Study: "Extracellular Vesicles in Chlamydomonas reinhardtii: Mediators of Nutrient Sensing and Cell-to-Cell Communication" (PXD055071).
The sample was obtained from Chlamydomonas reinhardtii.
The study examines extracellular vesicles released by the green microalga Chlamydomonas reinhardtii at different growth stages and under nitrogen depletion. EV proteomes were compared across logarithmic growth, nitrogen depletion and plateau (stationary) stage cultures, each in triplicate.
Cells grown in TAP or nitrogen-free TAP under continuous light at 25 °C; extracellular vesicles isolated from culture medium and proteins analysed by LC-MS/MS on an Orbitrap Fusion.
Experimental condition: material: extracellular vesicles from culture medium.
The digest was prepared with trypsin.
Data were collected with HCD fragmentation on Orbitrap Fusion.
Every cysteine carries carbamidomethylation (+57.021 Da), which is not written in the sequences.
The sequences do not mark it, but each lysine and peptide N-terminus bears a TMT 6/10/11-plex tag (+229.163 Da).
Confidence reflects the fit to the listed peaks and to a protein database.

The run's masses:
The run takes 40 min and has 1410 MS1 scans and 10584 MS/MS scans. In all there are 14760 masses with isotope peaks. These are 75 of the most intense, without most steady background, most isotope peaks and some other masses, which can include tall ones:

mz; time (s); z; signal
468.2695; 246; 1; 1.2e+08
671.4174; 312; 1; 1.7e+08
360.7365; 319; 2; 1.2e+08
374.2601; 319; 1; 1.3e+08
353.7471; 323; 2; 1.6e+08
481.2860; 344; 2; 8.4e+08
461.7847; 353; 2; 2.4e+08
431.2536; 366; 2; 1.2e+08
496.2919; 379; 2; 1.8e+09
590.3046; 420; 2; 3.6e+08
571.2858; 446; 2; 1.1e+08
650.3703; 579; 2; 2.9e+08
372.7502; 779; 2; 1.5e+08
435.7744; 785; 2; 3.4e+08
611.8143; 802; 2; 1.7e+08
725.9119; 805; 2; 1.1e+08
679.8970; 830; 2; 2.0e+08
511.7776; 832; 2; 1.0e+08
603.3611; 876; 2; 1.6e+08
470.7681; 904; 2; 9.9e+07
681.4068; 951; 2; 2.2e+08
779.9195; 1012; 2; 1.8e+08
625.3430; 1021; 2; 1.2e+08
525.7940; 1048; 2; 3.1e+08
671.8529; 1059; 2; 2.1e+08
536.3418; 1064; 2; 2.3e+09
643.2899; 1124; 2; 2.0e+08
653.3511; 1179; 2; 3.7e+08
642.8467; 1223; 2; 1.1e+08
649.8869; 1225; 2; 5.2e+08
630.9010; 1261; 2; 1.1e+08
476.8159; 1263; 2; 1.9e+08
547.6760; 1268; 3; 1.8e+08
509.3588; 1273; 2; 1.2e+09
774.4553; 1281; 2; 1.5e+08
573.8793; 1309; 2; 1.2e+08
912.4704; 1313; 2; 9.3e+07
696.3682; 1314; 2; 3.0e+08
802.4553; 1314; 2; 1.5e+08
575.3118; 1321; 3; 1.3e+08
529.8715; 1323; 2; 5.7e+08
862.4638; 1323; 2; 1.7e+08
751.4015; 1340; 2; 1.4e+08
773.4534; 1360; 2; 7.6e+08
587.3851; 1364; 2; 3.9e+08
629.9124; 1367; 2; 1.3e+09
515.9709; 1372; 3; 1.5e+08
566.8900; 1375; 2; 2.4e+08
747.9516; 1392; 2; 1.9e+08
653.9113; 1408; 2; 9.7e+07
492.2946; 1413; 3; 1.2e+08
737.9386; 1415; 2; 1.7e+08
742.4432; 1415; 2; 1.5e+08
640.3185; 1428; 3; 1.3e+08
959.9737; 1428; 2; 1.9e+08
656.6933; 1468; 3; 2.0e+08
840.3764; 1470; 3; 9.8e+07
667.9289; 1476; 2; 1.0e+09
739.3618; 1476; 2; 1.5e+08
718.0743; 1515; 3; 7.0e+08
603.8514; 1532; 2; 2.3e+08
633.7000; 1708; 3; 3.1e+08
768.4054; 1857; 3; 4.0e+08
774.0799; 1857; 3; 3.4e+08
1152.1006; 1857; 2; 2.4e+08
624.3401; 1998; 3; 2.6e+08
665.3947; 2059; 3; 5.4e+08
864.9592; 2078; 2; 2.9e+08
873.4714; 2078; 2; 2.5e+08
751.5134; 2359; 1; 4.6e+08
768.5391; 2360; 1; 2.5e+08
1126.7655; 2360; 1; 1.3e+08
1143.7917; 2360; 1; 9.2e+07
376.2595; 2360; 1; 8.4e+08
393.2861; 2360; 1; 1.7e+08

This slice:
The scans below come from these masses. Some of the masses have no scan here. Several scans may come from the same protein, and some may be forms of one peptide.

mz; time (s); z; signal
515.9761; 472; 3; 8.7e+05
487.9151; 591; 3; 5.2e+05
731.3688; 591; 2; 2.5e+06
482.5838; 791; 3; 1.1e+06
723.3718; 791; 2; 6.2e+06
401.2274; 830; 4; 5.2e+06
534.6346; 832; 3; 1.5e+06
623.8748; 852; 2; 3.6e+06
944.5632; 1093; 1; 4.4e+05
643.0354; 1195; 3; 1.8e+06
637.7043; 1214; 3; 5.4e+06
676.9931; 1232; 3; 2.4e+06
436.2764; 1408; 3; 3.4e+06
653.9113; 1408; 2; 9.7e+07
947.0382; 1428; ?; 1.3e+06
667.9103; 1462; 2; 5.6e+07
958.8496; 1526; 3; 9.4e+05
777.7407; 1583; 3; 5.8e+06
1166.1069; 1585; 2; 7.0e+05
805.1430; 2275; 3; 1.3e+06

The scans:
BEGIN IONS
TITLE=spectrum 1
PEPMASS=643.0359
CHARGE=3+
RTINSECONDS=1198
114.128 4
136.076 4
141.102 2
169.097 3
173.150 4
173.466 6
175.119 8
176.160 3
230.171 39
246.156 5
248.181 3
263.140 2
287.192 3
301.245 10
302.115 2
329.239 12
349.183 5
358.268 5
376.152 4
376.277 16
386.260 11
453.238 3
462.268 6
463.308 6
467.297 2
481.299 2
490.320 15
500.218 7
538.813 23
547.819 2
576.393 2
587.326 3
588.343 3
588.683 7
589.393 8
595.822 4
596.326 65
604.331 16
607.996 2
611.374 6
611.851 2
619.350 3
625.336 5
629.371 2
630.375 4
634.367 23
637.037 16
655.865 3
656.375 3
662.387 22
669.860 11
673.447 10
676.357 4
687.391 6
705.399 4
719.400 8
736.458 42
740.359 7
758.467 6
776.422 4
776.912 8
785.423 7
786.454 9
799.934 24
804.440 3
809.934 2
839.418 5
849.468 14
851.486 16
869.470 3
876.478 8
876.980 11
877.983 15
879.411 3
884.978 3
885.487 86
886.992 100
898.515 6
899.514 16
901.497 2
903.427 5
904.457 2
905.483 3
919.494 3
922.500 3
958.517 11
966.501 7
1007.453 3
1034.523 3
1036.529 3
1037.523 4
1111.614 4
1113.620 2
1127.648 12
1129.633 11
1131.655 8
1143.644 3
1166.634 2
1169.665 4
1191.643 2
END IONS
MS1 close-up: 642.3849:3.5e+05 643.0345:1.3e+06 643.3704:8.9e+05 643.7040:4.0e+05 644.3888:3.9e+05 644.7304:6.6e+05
Peak labels: 376.277 y1 +K, 490.320 y2 +N, 589.393 y3 +V, 736.458 y4 +F, 851.486 y5 +D, 662.387 y7++ +KD, 799.934 y9++ +GW(diox), 329.239 b1 +V, 386.260 b2 +G, 604.331 b3 +W(diox), 481.299 b4++ +K, 538.813 b5++ +D, 1191.643 b6 +D, 596.326 b6++, 669.860 b7++ +F, 719.400 b8++ +V, 776.422 b9++ +N, 587.326 b6-H2O++, 301.245 a1, 358.268 a2, 637.037 precursor-H2O+++, 230.171 tag ion
Candidates:
  VGW(diox)KDDFVNK (high, 90%)
Source protein: Elongation factor Tu, chloroplastic (CHLRE_12g498600v5, A0A2K3D3E1)

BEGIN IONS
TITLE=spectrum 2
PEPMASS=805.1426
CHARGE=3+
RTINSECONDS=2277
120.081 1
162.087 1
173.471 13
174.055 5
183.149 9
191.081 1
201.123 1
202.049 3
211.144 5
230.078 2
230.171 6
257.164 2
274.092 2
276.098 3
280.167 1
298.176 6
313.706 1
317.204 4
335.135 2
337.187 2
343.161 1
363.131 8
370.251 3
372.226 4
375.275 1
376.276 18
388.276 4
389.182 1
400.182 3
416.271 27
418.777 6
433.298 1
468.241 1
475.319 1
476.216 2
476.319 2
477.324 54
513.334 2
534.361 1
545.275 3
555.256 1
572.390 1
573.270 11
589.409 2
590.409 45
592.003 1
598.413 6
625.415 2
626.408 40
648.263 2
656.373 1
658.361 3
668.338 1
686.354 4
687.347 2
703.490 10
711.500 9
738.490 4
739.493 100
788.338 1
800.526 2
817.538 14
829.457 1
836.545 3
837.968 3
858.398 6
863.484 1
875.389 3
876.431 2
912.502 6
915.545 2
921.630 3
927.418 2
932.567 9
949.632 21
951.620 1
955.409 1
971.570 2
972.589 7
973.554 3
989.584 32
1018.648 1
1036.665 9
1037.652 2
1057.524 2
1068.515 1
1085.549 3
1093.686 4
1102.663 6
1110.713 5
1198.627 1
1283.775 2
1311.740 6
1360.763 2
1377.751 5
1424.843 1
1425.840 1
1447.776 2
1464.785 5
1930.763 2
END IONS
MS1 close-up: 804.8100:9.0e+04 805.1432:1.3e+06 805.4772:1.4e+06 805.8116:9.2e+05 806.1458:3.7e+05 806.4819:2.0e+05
Peak labels: 376.276 y1 +K, 477.324 y2 +T, 590.409 y3 +I, 703.490 y4 +L, 817.538 y5 +N, 932.567 y6 +D, 989.584 y7 +G, 1102.663 y8 +L, 1377.751 y10 +GW(diox), 1464.785 y11 +S, 837.968 y13++ +PI, 317.204 b1 +S, 416.271 b2 +V, 513.334 b3 +P, 626.408 b4 +I, 739.493 b5 +L, 836.545 b6 +P, 949.632 b7 +I, 1036.665 b8 +S, 1093.686 b9 +G, 1311.740 b10 +W(diox), 1424.843 b11 +L, 572.390 y3-H2O, 915.545 y6-NH3, 971.570 y7-H2O, 1447.776 y11-NH3, 829.457 y13-NH3++, 1018.648 b8-H2O, 388.276 a2, 598.413 a4, 711.500 a5, 921.630 a7, 183.149 internal PI-CO, 201.123 internal IS, 211.144 internal PI, 230.078 internal DN, 276.098 internal GW(diox), 280.167 internal PIS-H2O, 298.176 internal PIS, 343.161 internal DNL, 363.131 internal SGW(diox), 389.182 internal GW(diox)L, 400.182 internal LGDN, 476.216 internal ISGW(diox), 573.270 internal PISGW(diox), 686.354 internal PISGW(diox)L, 230.171 tag ion, 1425.840 b11 13C
Candidates:
  SVPILPISGW(diox)LGDNLITK (high, 90%)
Source protein: Elongation factor Tu, chloroplastic (CHLRE_12g498600v5, A0A2K3D3E1)

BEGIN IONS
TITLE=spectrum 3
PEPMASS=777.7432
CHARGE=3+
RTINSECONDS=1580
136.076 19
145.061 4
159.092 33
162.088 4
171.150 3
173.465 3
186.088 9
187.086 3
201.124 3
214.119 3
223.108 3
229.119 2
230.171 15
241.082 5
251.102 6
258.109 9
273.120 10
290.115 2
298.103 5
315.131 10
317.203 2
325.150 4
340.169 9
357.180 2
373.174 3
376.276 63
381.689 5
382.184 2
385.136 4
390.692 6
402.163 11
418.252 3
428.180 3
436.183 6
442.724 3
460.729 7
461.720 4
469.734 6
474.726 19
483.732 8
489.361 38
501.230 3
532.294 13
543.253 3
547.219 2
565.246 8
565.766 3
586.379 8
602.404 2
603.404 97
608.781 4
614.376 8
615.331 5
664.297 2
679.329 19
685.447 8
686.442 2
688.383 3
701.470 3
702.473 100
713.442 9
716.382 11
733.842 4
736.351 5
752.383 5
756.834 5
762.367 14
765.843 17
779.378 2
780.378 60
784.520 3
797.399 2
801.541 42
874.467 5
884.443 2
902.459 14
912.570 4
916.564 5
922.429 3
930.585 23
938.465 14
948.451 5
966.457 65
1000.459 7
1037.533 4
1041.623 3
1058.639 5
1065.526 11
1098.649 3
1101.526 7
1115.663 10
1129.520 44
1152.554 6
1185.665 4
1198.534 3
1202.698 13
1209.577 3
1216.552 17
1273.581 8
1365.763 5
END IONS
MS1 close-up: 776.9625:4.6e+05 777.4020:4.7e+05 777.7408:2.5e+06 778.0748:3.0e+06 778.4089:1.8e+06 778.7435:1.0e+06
Peak labels: 376.276 y1 +K, 489.361 y2 +L, 603.404 y3 +N, 702.473 y4 +V, 801.541 y5 +V, 930.585 y6 +E, 1058.639 y7 +Q, 1115.663 y8 +G, 1202.698 y9 +S, 1365.763 y10 +Y, 317.203 b1 +S, 418.252 b2 +T, 532.294 b3 +N, 679.329 b4 +M(ox), 780.378 b5 +T, 966.457 b6 +W, 1129.520 b7 +Y, 1216.552 b8 +S, 1273.581 b9 +G, 586.379 y3-NH3, 685.447 y4-NH3, 784.520 y5-NH3, 912.570 y6-H2O, 1041.623 y7-NH3, 1185.665 y9-NH3, 615.331 b4-CH4SO, 716.382 b5-CH4SO, 762.367 b5-H2O, 902.459 b6-CH4SO, 948.451 b6-H2O, 1065.526 b7-CH4SO, 1152.554 b8-CH4SO, 1198.534 b8-H2O, 1209.577 b9-CH4SO, 752.383 a5, 938.465 a6, 1101.526 a7, 145.061 internal SG, 186.088 internal GQ, 201.124 internal EV-CO, 214.119 internal VN, 223.108 internal YS-CO, 229.119 internal EV, 251.102 internal YS, 258.109 internal QE, 273.120 internal SGQ, 315.131 internal GQE, 357.180 internal QEV, 402.163 internal SGQE, 436.183 internal YSGQ, 136.076 immonium Y, 159.092 immonium W, 230.171 tag ion
Candidates:
  STNM(ox)TWYSGQEVVNLK (very high, 99%)
Source protein: Elongation factor Tu, chloroplastic (CHLRE_12g498600v5, A0A2K3D3E1)

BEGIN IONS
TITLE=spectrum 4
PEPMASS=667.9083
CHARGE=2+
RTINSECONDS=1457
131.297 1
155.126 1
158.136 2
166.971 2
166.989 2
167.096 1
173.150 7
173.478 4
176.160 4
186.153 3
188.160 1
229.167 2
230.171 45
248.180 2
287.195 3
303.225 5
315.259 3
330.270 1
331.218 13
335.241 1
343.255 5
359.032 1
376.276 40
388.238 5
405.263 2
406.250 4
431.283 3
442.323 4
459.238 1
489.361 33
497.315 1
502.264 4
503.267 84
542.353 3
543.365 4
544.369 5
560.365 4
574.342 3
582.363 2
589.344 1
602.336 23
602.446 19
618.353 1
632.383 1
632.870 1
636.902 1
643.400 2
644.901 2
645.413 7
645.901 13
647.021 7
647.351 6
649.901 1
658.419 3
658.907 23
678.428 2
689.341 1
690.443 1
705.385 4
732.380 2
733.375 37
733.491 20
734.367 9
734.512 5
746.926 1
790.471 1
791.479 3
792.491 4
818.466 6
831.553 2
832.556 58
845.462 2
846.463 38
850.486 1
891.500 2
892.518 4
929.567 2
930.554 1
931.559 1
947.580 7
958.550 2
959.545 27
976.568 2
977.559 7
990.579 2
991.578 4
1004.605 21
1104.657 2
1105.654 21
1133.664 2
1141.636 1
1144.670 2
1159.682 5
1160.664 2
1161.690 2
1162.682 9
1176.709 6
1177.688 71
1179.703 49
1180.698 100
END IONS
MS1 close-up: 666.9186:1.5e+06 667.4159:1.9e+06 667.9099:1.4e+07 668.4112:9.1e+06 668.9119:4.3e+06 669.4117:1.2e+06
Peak labels: 376.276 y1 +K, 489.361 y2 +L, 602.446 y3 +I, 733.491 y4 +M, 832.556 y5 +V, 947.580 y6 +D, 1004.605 y7 +G, 331.218 b1 +T, 388.238 b2 +G, 503.267 b3 +D, 602.336 b4 +V, 733.375 b5 +M, 846.463 b6 +I, 959.545 b7 +L, 929.567 y6-H2O, 930.554 y6-NH3, 303.225 a1, 574.342 a4, 705.385 a5, 818.466 a6, 658.907 precursor-H2O++, 230.171 tag ion, 931.559 y6-NH3 13C
Candidates:
  TGDVMILK (very high, 99%)
Source protein: Elongation factor Tu, chloroplastic (CHLRE_12g498600v5, A0A2K3D3E1)

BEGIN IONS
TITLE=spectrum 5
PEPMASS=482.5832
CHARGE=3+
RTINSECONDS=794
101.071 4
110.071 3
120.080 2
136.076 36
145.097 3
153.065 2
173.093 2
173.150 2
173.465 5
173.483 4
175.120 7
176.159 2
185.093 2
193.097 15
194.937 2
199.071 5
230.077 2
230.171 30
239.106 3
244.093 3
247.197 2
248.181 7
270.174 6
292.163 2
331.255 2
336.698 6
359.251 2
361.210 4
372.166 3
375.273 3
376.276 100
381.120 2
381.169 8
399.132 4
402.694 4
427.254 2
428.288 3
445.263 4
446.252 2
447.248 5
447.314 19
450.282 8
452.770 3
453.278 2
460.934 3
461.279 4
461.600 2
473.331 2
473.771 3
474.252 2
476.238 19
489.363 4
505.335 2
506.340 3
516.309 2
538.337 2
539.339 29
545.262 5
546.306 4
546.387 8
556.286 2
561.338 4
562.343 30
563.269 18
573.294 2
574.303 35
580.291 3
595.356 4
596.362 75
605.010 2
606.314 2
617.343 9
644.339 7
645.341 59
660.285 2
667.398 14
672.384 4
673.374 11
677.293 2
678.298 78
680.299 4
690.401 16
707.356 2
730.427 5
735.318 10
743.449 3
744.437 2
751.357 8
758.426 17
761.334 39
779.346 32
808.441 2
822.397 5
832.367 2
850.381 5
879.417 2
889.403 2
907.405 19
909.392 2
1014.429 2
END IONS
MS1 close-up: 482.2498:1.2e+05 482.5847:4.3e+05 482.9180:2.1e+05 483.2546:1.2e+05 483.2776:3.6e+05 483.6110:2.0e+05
Peak labels: 376.276 y1 +K, 539.339 y2 +Y, 270.174 y2++, 596.362 y3 +G, 667.398 y4 +A, 361.210 b1 +M, 476.238 b2 +D, 563.269 b3 +S, 678.298 b4 +D, 779.346 b5 +T, 850.381 b6 +A, 907.405 b7 +G, 359.251 y1-NH3, 545.262 b3-H2O, 660.285 b4-H2O, 761.334 b5-H2O, 832.367 b6-H2O, 145.097 internal TA-CO, 173.093 internal TA, 136.076 immonium Y, 230.171 tag ion
Candidates:
  MDSDTAGYK (very high, 99%)
Source protein: Elongation factor Tu, chloroplastic (CHLRE_12g498600v5, A0A2K3D3E1)

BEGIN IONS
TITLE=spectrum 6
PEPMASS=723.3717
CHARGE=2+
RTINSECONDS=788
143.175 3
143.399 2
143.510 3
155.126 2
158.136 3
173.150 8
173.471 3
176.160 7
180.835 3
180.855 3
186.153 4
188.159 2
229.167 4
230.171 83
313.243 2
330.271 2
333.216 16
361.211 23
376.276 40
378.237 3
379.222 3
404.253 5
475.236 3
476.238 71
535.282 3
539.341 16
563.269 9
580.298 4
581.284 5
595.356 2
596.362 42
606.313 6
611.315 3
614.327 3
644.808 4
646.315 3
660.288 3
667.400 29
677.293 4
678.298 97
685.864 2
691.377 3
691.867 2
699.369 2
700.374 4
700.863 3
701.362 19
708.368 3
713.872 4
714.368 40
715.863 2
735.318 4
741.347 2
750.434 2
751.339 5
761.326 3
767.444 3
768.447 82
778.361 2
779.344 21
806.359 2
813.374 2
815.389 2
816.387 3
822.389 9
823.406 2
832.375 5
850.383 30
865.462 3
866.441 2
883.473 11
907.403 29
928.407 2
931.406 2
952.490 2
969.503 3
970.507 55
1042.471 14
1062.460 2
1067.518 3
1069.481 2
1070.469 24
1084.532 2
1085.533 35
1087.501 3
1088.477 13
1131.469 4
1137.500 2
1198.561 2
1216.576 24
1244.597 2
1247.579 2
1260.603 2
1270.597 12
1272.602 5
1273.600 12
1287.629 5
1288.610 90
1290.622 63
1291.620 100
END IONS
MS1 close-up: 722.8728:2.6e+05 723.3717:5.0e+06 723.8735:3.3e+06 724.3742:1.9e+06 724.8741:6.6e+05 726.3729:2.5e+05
The same neutral mass as scan 5, at another charge and at about the same time. The peaks in common include that scan's b4, b5, b6, b7, y1, y2, y3 and y4.
Peak labels: 376.276 y1 +K, 539.341 y2 +Y, 596.362 y3 +G, 667.400 y4 +A, 768.447 y5 +T, 883.473 y6 +D, 970.507 y7 +S, 1085.533 y8 +D, 361.211 b1 +M, 476.238 b2 +D, 563.269 b3 +S, 678.298 b4 +D, 779.344 b5 +T, 850.383 b6 +A, 907.403 b7 +G, 1070.469 b8 +Y, 750.434 y5-H2O, 865.462 y6-H2O, 866.441 y6-NH3, 952.490 y7-H2O, 1067.518 y8-H2O, 660.288 b4-H2O, 832.375 b6-H2O, 333.216 a1, 822.389 a6, 1042.471 a8, 714.368 precursor-H2O++, 230.171 tag ion
Candidates:
  MDSDTAGYK (very high, 99%)
Source protein: Elongation factor Tu, chloroplastic (CHLRE_12g498600v5, A0A2K3D3E1)

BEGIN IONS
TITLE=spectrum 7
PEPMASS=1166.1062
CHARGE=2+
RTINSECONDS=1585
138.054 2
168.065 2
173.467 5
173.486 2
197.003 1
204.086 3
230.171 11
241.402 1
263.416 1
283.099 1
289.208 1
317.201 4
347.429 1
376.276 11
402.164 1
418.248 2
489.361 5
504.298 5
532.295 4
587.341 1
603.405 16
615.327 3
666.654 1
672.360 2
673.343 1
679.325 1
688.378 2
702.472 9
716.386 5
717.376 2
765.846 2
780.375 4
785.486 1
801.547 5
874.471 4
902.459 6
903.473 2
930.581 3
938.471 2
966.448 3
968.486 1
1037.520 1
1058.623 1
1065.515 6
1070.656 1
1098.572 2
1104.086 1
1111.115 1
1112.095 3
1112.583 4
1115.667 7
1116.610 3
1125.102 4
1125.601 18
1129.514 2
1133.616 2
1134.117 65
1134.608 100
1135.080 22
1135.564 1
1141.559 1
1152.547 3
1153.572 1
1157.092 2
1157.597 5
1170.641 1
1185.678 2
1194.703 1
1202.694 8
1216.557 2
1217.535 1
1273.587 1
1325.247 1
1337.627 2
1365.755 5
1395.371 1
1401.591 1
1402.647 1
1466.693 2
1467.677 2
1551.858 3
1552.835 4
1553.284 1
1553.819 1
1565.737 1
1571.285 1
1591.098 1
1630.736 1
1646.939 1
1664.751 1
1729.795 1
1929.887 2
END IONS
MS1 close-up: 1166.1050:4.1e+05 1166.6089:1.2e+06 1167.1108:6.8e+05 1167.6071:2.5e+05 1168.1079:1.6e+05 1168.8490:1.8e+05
Same neutral mass as scan 3, at another charge and at about the same time. The peaks in common include that scan's y3, y4, y5, y6, y7, y8, y9 and y10.
Peak labels: 376.276 y1 +K, 489.361 y2 +L, 603.405 y3 +N, 702.472 y4 +V, 801.547 y5 +V, 930.581 y6 +E, 1058.623 y7 +Q, 1115.667 y8 +G, 1202.694 y9 +S, 1365.755 y10 +Y, 1551.858 y11 +W, 317.201 b1 +S, 418.248 b2 +T, 532.295 b3 +N, 679.325 b4 +M(ox), 780.375 b5 +T, 966.448 b6 +W, 1129.514 b7 +Y, 1216.557 b8 +S, 1273.587 b9 +G, 1185.678 y9-NH3, 615.327 b4-CH4SO, 902.459 b6-CH4SO, 1065.515 b7-CH4SO, 1152.547 b8-CH4SO, 1337.627 b10-CH4SO, 1565.737 b12-CH4SO, 289.208 a1, 504.298 a3, 1157.092 precursor-H2O++, 1157.597 precursor-NH3++, 402.164 internal SGQE, 230.171 tag ion
Candidates:
  STNM(ox)TWYSGQEVVNLK (very high, 99%)
Source protein: Elongation factor Tu, chloroplastic (CHLRE_12g498600v5, A0A2K3D3E1)

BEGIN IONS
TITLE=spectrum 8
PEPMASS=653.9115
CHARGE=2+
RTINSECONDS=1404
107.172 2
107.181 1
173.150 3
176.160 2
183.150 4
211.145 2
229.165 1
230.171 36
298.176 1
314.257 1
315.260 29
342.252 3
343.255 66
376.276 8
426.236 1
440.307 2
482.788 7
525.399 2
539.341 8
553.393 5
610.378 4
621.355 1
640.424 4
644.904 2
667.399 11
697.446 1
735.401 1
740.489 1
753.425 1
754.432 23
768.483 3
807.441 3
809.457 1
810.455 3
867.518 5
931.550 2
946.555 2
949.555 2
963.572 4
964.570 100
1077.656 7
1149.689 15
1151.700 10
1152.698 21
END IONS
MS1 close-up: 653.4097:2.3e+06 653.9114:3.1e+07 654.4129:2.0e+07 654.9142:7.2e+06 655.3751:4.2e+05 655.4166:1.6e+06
Peak labels: 376.276 y1 +K, 539.341 y2 +Y, 610.378 y3 +A, 667.399 y4 +G, 754.432 y5 +S, 867.518 y6 +I, 964.570 y7 +P, 482.788 y7++, 343.255 b1 +L, 440.307 b2 +P, 553.393 b3 +I, 640.424 b4 +S, 697.446 b5 +G, 768.483 b6 +A, 931.550 b7 +Y, 946.555 y7-H2O, 315.260 a1, 525.399 a3, 740.489 a6, 644.904 precursor-H2O++, 183.150 internal PI-CO, 211.145 internal PI, 298.176 internal PIS, 426.236 internal PISGA, 230.171 tag ion
Candidates:
  LPISGAYK (very high, 99%)
Source protein: Elongation factor Tu, chloroplastic (CHLRE_12g498600v5, A0A2K3D3E1)

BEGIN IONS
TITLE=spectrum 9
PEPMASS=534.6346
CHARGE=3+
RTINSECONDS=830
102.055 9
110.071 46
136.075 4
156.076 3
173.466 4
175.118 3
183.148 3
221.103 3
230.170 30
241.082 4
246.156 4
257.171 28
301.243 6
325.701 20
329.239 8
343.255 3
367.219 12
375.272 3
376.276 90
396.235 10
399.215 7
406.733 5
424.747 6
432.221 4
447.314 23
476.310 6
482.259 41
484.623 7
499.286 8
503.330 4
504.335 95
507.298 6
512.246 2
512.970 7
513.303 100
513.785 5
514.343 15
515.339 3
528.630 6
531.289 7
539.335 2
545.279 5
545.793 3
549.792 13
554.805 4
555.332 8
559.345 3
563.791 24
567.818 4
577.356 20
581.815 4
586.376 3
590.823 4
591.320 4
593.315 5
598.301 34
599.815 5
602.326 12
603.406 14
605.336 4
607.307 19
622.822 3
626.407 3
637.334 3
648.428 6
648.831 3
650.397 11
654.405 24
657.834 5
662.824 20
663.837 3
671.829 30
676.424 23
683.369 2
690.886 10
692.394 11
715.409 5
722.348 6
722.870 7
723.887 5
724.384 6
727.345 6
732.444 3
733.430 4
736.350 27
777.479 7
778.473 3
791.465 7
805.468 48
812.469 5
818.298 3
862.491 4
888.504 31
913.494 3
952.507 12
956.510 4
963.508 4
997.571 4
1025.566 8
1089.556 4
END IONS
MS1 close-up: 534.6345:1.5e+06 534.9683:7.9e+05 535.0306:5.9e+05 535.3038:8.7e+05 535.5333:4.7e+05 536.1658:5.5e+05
Peak labels: 376.276 y1 +K, 257.171 y2++ +H, 650.397 y3 +H, 325.701 y3++, 399.215 y4++ +M(ox), 563.791 y7++ +TVE, 637.334 y8++ +F, 329.239 b1 +V, 476.310 b2 +F, 577.356 b3 +T, 676.424 b4 +V, 805.468 b5 +E, 952.507 b6 +M(ox), 1089.556 b7 +H, 545.279 b7++, 733.430 y4-CH4SO, 367.219 y4-CH4SO++, 605.336 y8-CH4SO++, 559.345 b3-H2O, 888.504 b6-CH4SO, 1025.566 b7-CH4SO, 301.243 a1, 648.428 a4, 513.303 precursor-CH4SO+++, 528.630 precursor-H2O+++, 102.055 immonium E, 110.071 immonium H, 230.170 tag ion
Candidates:
  VFTVEM(ox)HHK (very high, 99%)
Source protein: Elongation factor Tu, chloroplastic (CHLRE_12g498600v5, A0A2K3D3E1)

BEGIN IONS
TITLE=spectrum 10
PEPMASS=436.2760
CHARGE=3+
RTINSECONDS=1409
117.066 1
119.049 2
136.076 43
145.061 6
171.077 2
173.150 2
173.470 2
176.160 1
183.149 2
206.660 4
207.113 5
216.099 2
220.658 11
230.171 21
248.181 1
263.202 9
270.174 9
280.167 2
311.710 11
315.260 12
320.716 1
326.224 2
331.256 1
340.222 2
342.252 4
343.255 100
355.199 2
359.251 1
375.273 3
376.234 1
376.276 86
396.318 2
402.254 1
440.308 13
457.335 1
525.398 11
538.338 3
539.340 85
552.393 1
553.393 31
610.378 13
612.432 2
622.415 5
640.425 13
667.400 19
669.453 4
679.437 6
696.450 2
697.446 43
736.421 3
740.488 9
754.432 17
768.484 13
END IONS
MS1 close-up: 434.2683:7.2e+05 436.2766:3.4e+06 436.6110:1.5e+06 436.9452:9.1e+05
The same neutral mass as scan 8, at another charge and at about the same time. Shared peaks include scan 8's b4, b5, b6, y1, y2, y3, y4 and y5.
Peak labels: 376.276 y1 +K, 539.340 y2 +Y, 270.174 y2++, 610.378 y3 +A, 667.400 y4 +G, 754.432 y5 +S, 343.255 b1 +L, 440.308 b2 +P, 553.393 b3 +I, 640.425 b4 +S, 697.446 b5 +G, 768.484 b6 +A, 359.251 y1-NH3, 736.421 y5-H2O, 622.415 b4-H2O, 679.437 b5-H2O, 315.260 a1, 525.398 a3, 612.432 a4, 669.453 a5, 740.488 a6, 117.066 internal SG-CO, 145.061 internal SG, 216.099 internal SGA, 355.199 internal PISG, 136.076 immonium Y, 230.171 tag ion
Candidates:
  LPISGAYK (very high, 99%)
Source protein: Elongation factor Tu, chloroplastic (CHLRE_12g498600v5, A0A2K3D3E1)

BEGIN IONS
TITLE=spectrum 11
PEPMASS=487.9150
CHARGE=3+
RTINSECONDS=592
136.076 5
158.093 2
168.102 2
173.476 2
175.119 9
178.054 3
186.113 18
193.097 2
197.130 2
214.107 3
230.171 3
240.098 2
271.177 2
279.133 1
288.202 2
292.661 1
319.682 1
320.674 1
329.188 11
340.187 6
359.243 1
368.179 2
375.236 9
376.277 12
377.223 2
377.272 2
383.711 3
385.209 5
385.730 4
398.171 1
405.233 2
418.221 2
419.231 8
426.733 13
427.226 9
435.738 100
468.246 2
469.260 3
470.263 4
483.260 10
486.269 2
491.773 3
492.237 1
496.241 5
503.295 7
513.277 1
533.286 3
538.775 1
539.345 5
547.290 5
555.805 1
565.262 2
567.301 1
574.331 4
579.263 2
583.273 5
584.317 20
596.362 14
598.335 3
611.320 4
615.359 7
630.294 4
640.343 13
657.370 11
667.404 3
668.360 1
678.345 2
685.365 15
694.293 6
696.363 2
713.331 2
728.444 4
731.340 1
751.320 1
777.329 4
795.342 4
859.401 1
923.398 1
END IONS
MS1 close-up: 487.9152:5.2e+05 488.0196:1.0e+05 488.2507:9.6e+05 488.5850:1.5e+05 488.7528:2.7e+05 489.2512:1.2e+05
Against scan 6, the neutral mass is about 15.99 Da heavier. Recurring here: that scan's y1, y2, y3 and y4. Moved by the same mass: scan 6's b2 to 492.237, b3 to 579.263, b4 to 694.293, b5 to 795.342, b7 to 923.398.
Peak labels: 376.277 y1 +K, 539.345 y2 +Y, 596.362 y3 +G, 667.404 y4 +A, 492.237 b2 +M(ox)D, 579.263 b3 +S, 694.293 b4 +D, 795.342 b5 +T, 923.398 b7 +AG, 359.243 y1-NH3, 630.294 b4-CH4SO, 731.340 b5-CH4SO, 777.329 b5-H2O, 859.401 b7-CH4SO, 136.076 immonium Y, 230.171 tag ion
Candidates:
  M(ox)DSDTAGYK (high, 90%)
Source protein: Elongation factor Tu, chloroplastic (CHLRE_12g498600v5, A0A2K3D3E1)

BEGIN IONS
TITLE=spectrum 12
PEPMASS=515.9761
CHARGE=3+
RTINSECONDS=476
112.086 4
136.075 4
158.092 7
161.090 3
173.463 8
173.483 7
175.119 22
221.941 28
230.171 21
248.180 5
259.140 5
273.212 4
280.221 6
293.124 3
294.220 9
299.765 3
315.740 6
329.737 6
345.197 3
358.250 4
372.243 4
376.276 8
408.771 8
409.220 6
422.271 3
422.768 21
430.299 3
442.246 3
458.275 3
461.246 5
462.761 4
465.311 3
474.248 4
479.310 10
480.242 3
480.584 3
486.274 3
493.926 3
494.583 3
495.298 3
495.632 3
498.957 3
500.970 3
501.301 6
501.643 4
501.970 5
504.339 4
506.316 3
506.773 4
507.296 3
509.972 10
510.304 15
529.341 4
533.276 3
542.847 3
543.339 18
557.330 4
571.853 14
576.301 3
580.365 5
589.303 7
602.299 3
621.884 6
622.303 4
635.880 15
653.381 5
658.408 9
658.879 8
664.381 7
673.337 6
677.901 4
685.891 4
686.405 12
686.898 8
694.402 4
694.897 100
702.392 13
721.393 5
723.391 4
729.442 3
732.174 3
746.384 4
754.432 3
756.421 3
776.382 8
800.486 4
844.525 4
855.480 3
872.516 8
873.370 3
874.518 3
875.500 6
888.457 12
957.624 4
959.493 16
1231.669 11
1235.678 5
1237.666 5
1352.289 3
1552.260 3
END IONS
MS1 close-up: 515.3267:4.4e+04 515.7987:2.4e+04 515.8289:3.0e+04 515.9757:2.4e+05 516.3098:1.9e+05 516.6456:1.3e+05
Peak labels: 175.119 y1 +R, 461.246 y4 +GQT, 589.303 y5 +Q, 702.392 y6 +I, 888.457 y8 +GE, 959.493 y9 +A, 480.242 y9++, 294.220 b1++ +K, 329.737 b2++ +A, 358.250 b3++ +G, 844.525 b4 +E, 422.768 b4++, 957.624 b5 +I, 479.310 b5++, 543.339 b6++ +Q, 571.853 b7++ +G, 635.880 b8++ +Q, 686.405 b9++ +T, 158.092 y1-NH3, 259.140 y2-NH3, 677.901 b9-NH3++, 509.972 precursor-H2O+++, 510.304 precursor-NH3+++, 112.086 immonium R-NH3, 230.171 tag ion
Candidates:
  KAGEIQGQTR (very high, 99%)
Source protein: Elongation factor Tu, chloroplastic (CHLRE_12g498600v5, A0A2K3D3E1)

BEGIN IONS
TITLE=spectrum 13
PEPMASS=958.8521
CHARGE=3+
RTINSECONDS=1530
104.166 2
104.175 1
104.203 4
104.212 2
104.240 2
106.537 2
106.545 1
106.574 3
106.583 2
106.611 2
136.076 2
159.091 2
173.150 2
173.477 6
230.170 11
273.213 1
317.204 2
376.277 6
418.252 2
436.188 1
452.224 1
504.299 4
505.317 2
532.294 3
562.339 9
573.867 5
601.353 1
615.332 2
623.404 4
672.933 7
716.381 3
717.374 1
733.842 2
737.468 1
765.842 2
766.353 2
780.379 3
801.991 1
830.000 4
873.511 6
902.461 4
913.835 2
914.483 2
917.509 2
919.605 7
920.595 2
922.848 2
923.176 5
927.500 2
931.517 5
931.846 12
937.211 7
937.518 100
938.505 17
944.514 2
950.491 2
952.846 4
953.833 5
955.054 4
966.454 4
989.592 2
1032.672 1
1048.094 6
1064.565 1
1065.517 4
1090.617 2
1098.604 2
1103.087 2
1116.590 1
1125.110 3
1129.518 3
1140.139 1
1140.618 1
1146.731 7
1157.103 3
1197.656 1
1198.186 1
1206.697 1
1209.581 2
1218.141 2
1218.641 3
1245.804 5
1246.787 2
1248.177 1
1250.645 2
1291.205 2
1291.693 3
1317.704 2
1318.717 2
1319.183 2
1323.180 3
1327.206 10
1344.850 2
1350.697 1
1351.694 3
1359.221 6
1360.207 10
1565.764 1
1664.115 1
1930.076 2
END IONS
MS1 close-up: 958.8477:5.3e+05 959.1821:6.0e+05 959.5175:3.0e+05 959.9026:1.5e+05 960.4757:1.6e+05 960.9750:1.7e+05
Compared with scan 3, this peptide measures about 543.33 Da heavier. Shared peaks include that scan's b1, b2, b3, b5, b6, b7 and y1. Shifted by that mass: that scan's y2 to 1032.672 (y5 here), y3 to 1146.731 (y6 here), y4 to 1245.804 (y7 here), y5 to 1344.850 (y8 here).
Peak labels: 376.277 y1 +K, 505.317 y2 +E, 562.339 y3 +G, 919.605 y4 +K, 1032.672 y5 +L, 1146.731 y6 +N, 573.867 y6++, 1245.804 y7 +V, 623.404 y7++, 1344.850 y8 +V, 672.933 y8++, 737.468 y9++ +E, 830.000 y11++ +GQ, 873.511 y12++ +S, 955.054 y13++ +Y, 1048.094 y14++ +W, 1098.604 y15++ +T, 317.204 b1 +S, 418.252 b2 +T, 532.294 b3 +N, 780.379 b5 +M(ox)T, 966.454 b6 +W, 1129.518 b7 +Y, 1157.103 b16++, 615.332 b4-CH4SO, 716.381 b5-CH4SO, 902.461 b6-CH4SO, 1065.517 b7-CH4SO, 1209.581 b9-CH4SO, 504.299 a3, 937.518 precursor-CH4SO+++, 952.846 precursor-H2O+++, 136.076 immonium Y, 159.091 immonium W, 230.170 tag ion
Candidates:
  STNM(ox)TWYSGQEVVNLKGEK (very high, 99%)
Source protein: Elongation factor Tu, chloroplastic (CHLRE_12g498600v5, A0A2K3D3E1)

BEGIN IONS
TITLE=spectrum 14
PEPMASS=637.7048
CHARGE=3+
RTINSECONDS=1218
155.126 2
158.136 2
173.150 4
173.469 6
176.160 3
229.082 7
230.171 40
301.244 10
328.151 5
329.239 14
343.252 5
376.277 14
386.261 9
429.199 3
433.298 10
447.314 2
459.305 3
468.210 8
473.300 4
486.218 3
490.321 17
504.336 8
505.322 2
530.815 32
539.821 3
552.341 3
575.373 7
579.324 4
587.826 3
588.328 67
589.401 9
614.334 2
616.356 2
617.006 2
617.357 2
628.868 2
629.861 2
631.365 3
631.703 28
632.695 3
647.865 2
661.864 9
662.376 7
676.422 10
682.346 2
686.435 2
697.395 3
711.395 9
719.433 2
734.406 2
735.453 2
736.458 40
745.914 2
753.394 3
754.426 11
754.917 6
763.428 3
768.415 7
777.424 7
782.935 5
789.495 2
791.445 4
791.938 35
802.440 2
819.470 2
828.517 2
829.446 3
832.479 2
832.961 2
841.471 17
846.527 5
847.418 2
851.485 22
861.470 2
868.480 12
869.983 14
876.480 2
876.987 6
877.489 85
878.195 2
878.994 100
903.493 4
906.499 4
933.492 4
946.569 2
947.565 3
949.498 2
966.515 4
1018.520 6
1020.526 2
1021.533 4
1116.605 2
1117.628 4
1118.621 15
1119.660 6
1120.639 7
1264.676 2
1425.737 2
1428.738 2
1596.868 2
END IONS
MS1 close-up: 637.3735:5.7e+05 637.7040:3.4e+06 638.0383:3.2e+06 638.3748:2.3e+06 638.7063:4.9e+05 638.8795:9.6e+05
Relative to scan 1, the neutral mass is about 15.99 Da lighter. The peaks in common include scan 1's b1, b2, y1, y2, y4 and y5. Moved by the same mass, divided by the ion's charge: that scan's b3 to 588.328, b4++ to 473.300, b5++ to 530.815, b7++ to 661.864, b8++ to 711.395.
Peak labels: 376.277 y1 +K, 490.321 y2 +N, 736.458 y4 +FV, 851.485 y5 +D, 966.515 y6 +D, 763.428 y8++ +W(ox)K, 791.938 y9++ +G, 329.239 b1 +V, 386.261 b2 +G, 588.328 b3 +W(ox), 473.300 b4++ +K, 530.815 b5++ +D, 661.864 b7++ +DF, 711.395 b8++ +V, 768.415 b9++ +N, 719.433 y4-NH3, 754.426 y8-H2O++, 754.917 y8-NH3++, 782.935 y9-H2O++, 579.324 b6-H2O++, 301.244 a1, 631.703 precursor-H2O+++, 230.171 tag ion
Candidates:
  VGW(ox)KDDFVNK (high, 90%)
Source protein: Elongation factor Tu, chloroplastic (CHLRE_12g498600v5, A0A2K3D3E1)

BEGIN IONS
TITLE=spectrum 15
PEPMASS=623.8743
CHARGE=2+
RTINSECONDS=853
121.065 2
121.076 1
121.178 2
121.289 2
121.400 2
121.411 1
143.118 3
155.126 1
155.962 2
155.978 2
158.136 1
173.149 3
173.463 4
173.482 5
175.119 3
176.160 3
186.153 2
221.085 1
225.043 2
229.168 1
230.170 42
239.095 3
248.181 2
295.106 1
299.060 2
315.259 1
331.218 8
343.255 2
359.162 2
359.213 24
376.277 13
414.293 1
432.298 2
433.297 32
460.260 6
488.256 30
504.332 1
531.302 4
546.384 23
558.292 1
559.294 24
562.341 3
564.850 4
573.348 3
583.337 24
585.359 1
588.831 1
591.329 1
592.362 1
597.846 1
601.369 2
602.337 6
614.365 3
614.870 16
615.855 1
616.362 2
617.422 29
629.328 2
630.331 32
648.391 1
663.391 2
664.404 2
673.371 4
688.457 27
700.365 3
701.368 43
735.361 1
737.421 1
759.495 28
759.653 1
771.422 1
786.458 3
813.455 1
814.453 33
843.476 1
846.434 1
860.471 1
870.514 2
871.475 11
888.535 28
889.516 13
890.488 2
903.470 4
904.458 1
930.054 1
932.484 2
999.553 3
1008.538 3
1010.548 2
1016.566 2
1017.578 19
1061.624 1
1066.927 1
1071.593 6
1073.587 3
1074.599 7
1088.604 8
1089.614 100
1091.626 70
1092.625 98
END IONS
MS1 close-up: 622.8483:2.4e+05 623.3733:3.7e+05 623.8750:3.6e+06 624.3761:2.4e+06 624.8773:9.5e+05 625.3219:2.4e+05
Peak labels: 376.277 y1 +K, 433.297 y2 +G, 546.384 y3 +L, 617.422 y4 +A, 688.457 y5 +A, 759.495 y6 +A, 888.535 y7 +E, 359.213 b1 +E, 488.256 b2 +E, 559.294 b3 +A, 630.331 b4 +A, 701.368 b5 +A, 814.453 b6 +L, 871.475 b7 +G, 331.218 a1, 460.260 a2, 531.302 a3, 602.337 a4, 673.371 a5, 786.458 a6, 843.476 a7, 614.870 precursor-H2O++, 230.170 tag ion
Candidates:
  EEAAALGK (very high, 99%)
Source protein: Elongation factor Tu, chloroplastic (CHLRE_12g498600v5, A0A2K3D3E1)

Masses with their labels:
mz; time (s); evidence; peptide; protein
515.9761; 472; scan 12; KAGEIQGQTR; Elongation factor Tu, chloroplastic (A0A2K3D3E1)
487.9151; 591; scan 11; M(ox)DSDTAGYK; Elongation factor Tu, chloroplastic (A0A2K3D3E1)
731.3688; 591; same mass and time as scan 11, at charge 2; M(ox)DSDTAGYK; Elongation factor Tu, chloroplastic (A0A2K3D3E1)
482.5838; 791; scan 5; MDSDTAGYK; Elongation factor Tu, chloroplastic (A0A2K3D3E1)
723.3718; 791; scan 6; MDSDTAGYK; Elongation factor Tu, chloroplastic (A0A2K3D3E1)
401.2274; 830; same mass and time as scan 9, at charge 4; VFTVEM(ox)HHK; Elongation factor Tu, chloroplastic (A0A2K3D3E1)
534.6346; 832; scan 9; VFTVEM(ox)HHK; Elongation factor Tu, chloroplastic (A0A2K3D3E1)
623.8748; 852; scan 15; EEAAALGK; Elongation factor Tu, chloroplastic (A0A2K3D3E1)
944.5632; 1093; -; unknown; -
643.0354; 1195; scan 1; VGW(diox)KDDFVNK; Elongation factor Tu, chloroplastic (A0A2K3D3E1)
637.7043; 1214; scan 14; VGW(ox)KDDFVNK; Elongation factor Tu, chloroplastic (A0A2K3D3E1)
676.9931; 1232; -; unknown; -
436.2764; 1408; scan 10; LPISGAYK; Elongation factor Tu, chloroplastic (A0A2K3D3E1)
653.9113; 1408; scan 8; LPISGAYK; Elongation factor Tu, chloroplastic (A0A2K3D3E1)
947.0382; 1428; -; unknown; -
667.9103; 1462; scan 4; TGDVMILK; Elongation factor Tu, chloroplastic (A0A2K3D3E1)
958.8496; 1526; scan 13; STNM(ox)TWYSGQEVVNLKGEK; Elongation factor Tu, chloroplastic (A0A2K3D3E1)
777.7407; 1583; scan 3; STNM(ox)TWYSGQEVVNLK; Elongation factor Tu, chloroplastic (A0A2K3D3E1)
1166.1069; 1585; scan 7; STNM(ox)TWYSGQEVVNLK; Elongation factor Tu, chloroplastic (A0A2K3D3E1)
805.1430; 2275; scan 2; SVPILPISGW(diox)LGDNLITK; Elongation factor Tu, chloroplastic (A0A2K3D3E1)

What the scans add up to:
- Scans 1, 2, 3, 4, 5, 6, 7, 8, 9, 10, 11, 12, 13, 14 and 15: 10 peptides of Elongation factor Tu, chloroplastic (CHLRE_12g498600v5, A0A2K3D3E1). These scans cover residues 83-90, 171-180, 201-209, 227-273, 300-307, 346-354 and 380-387 of its 502 residues.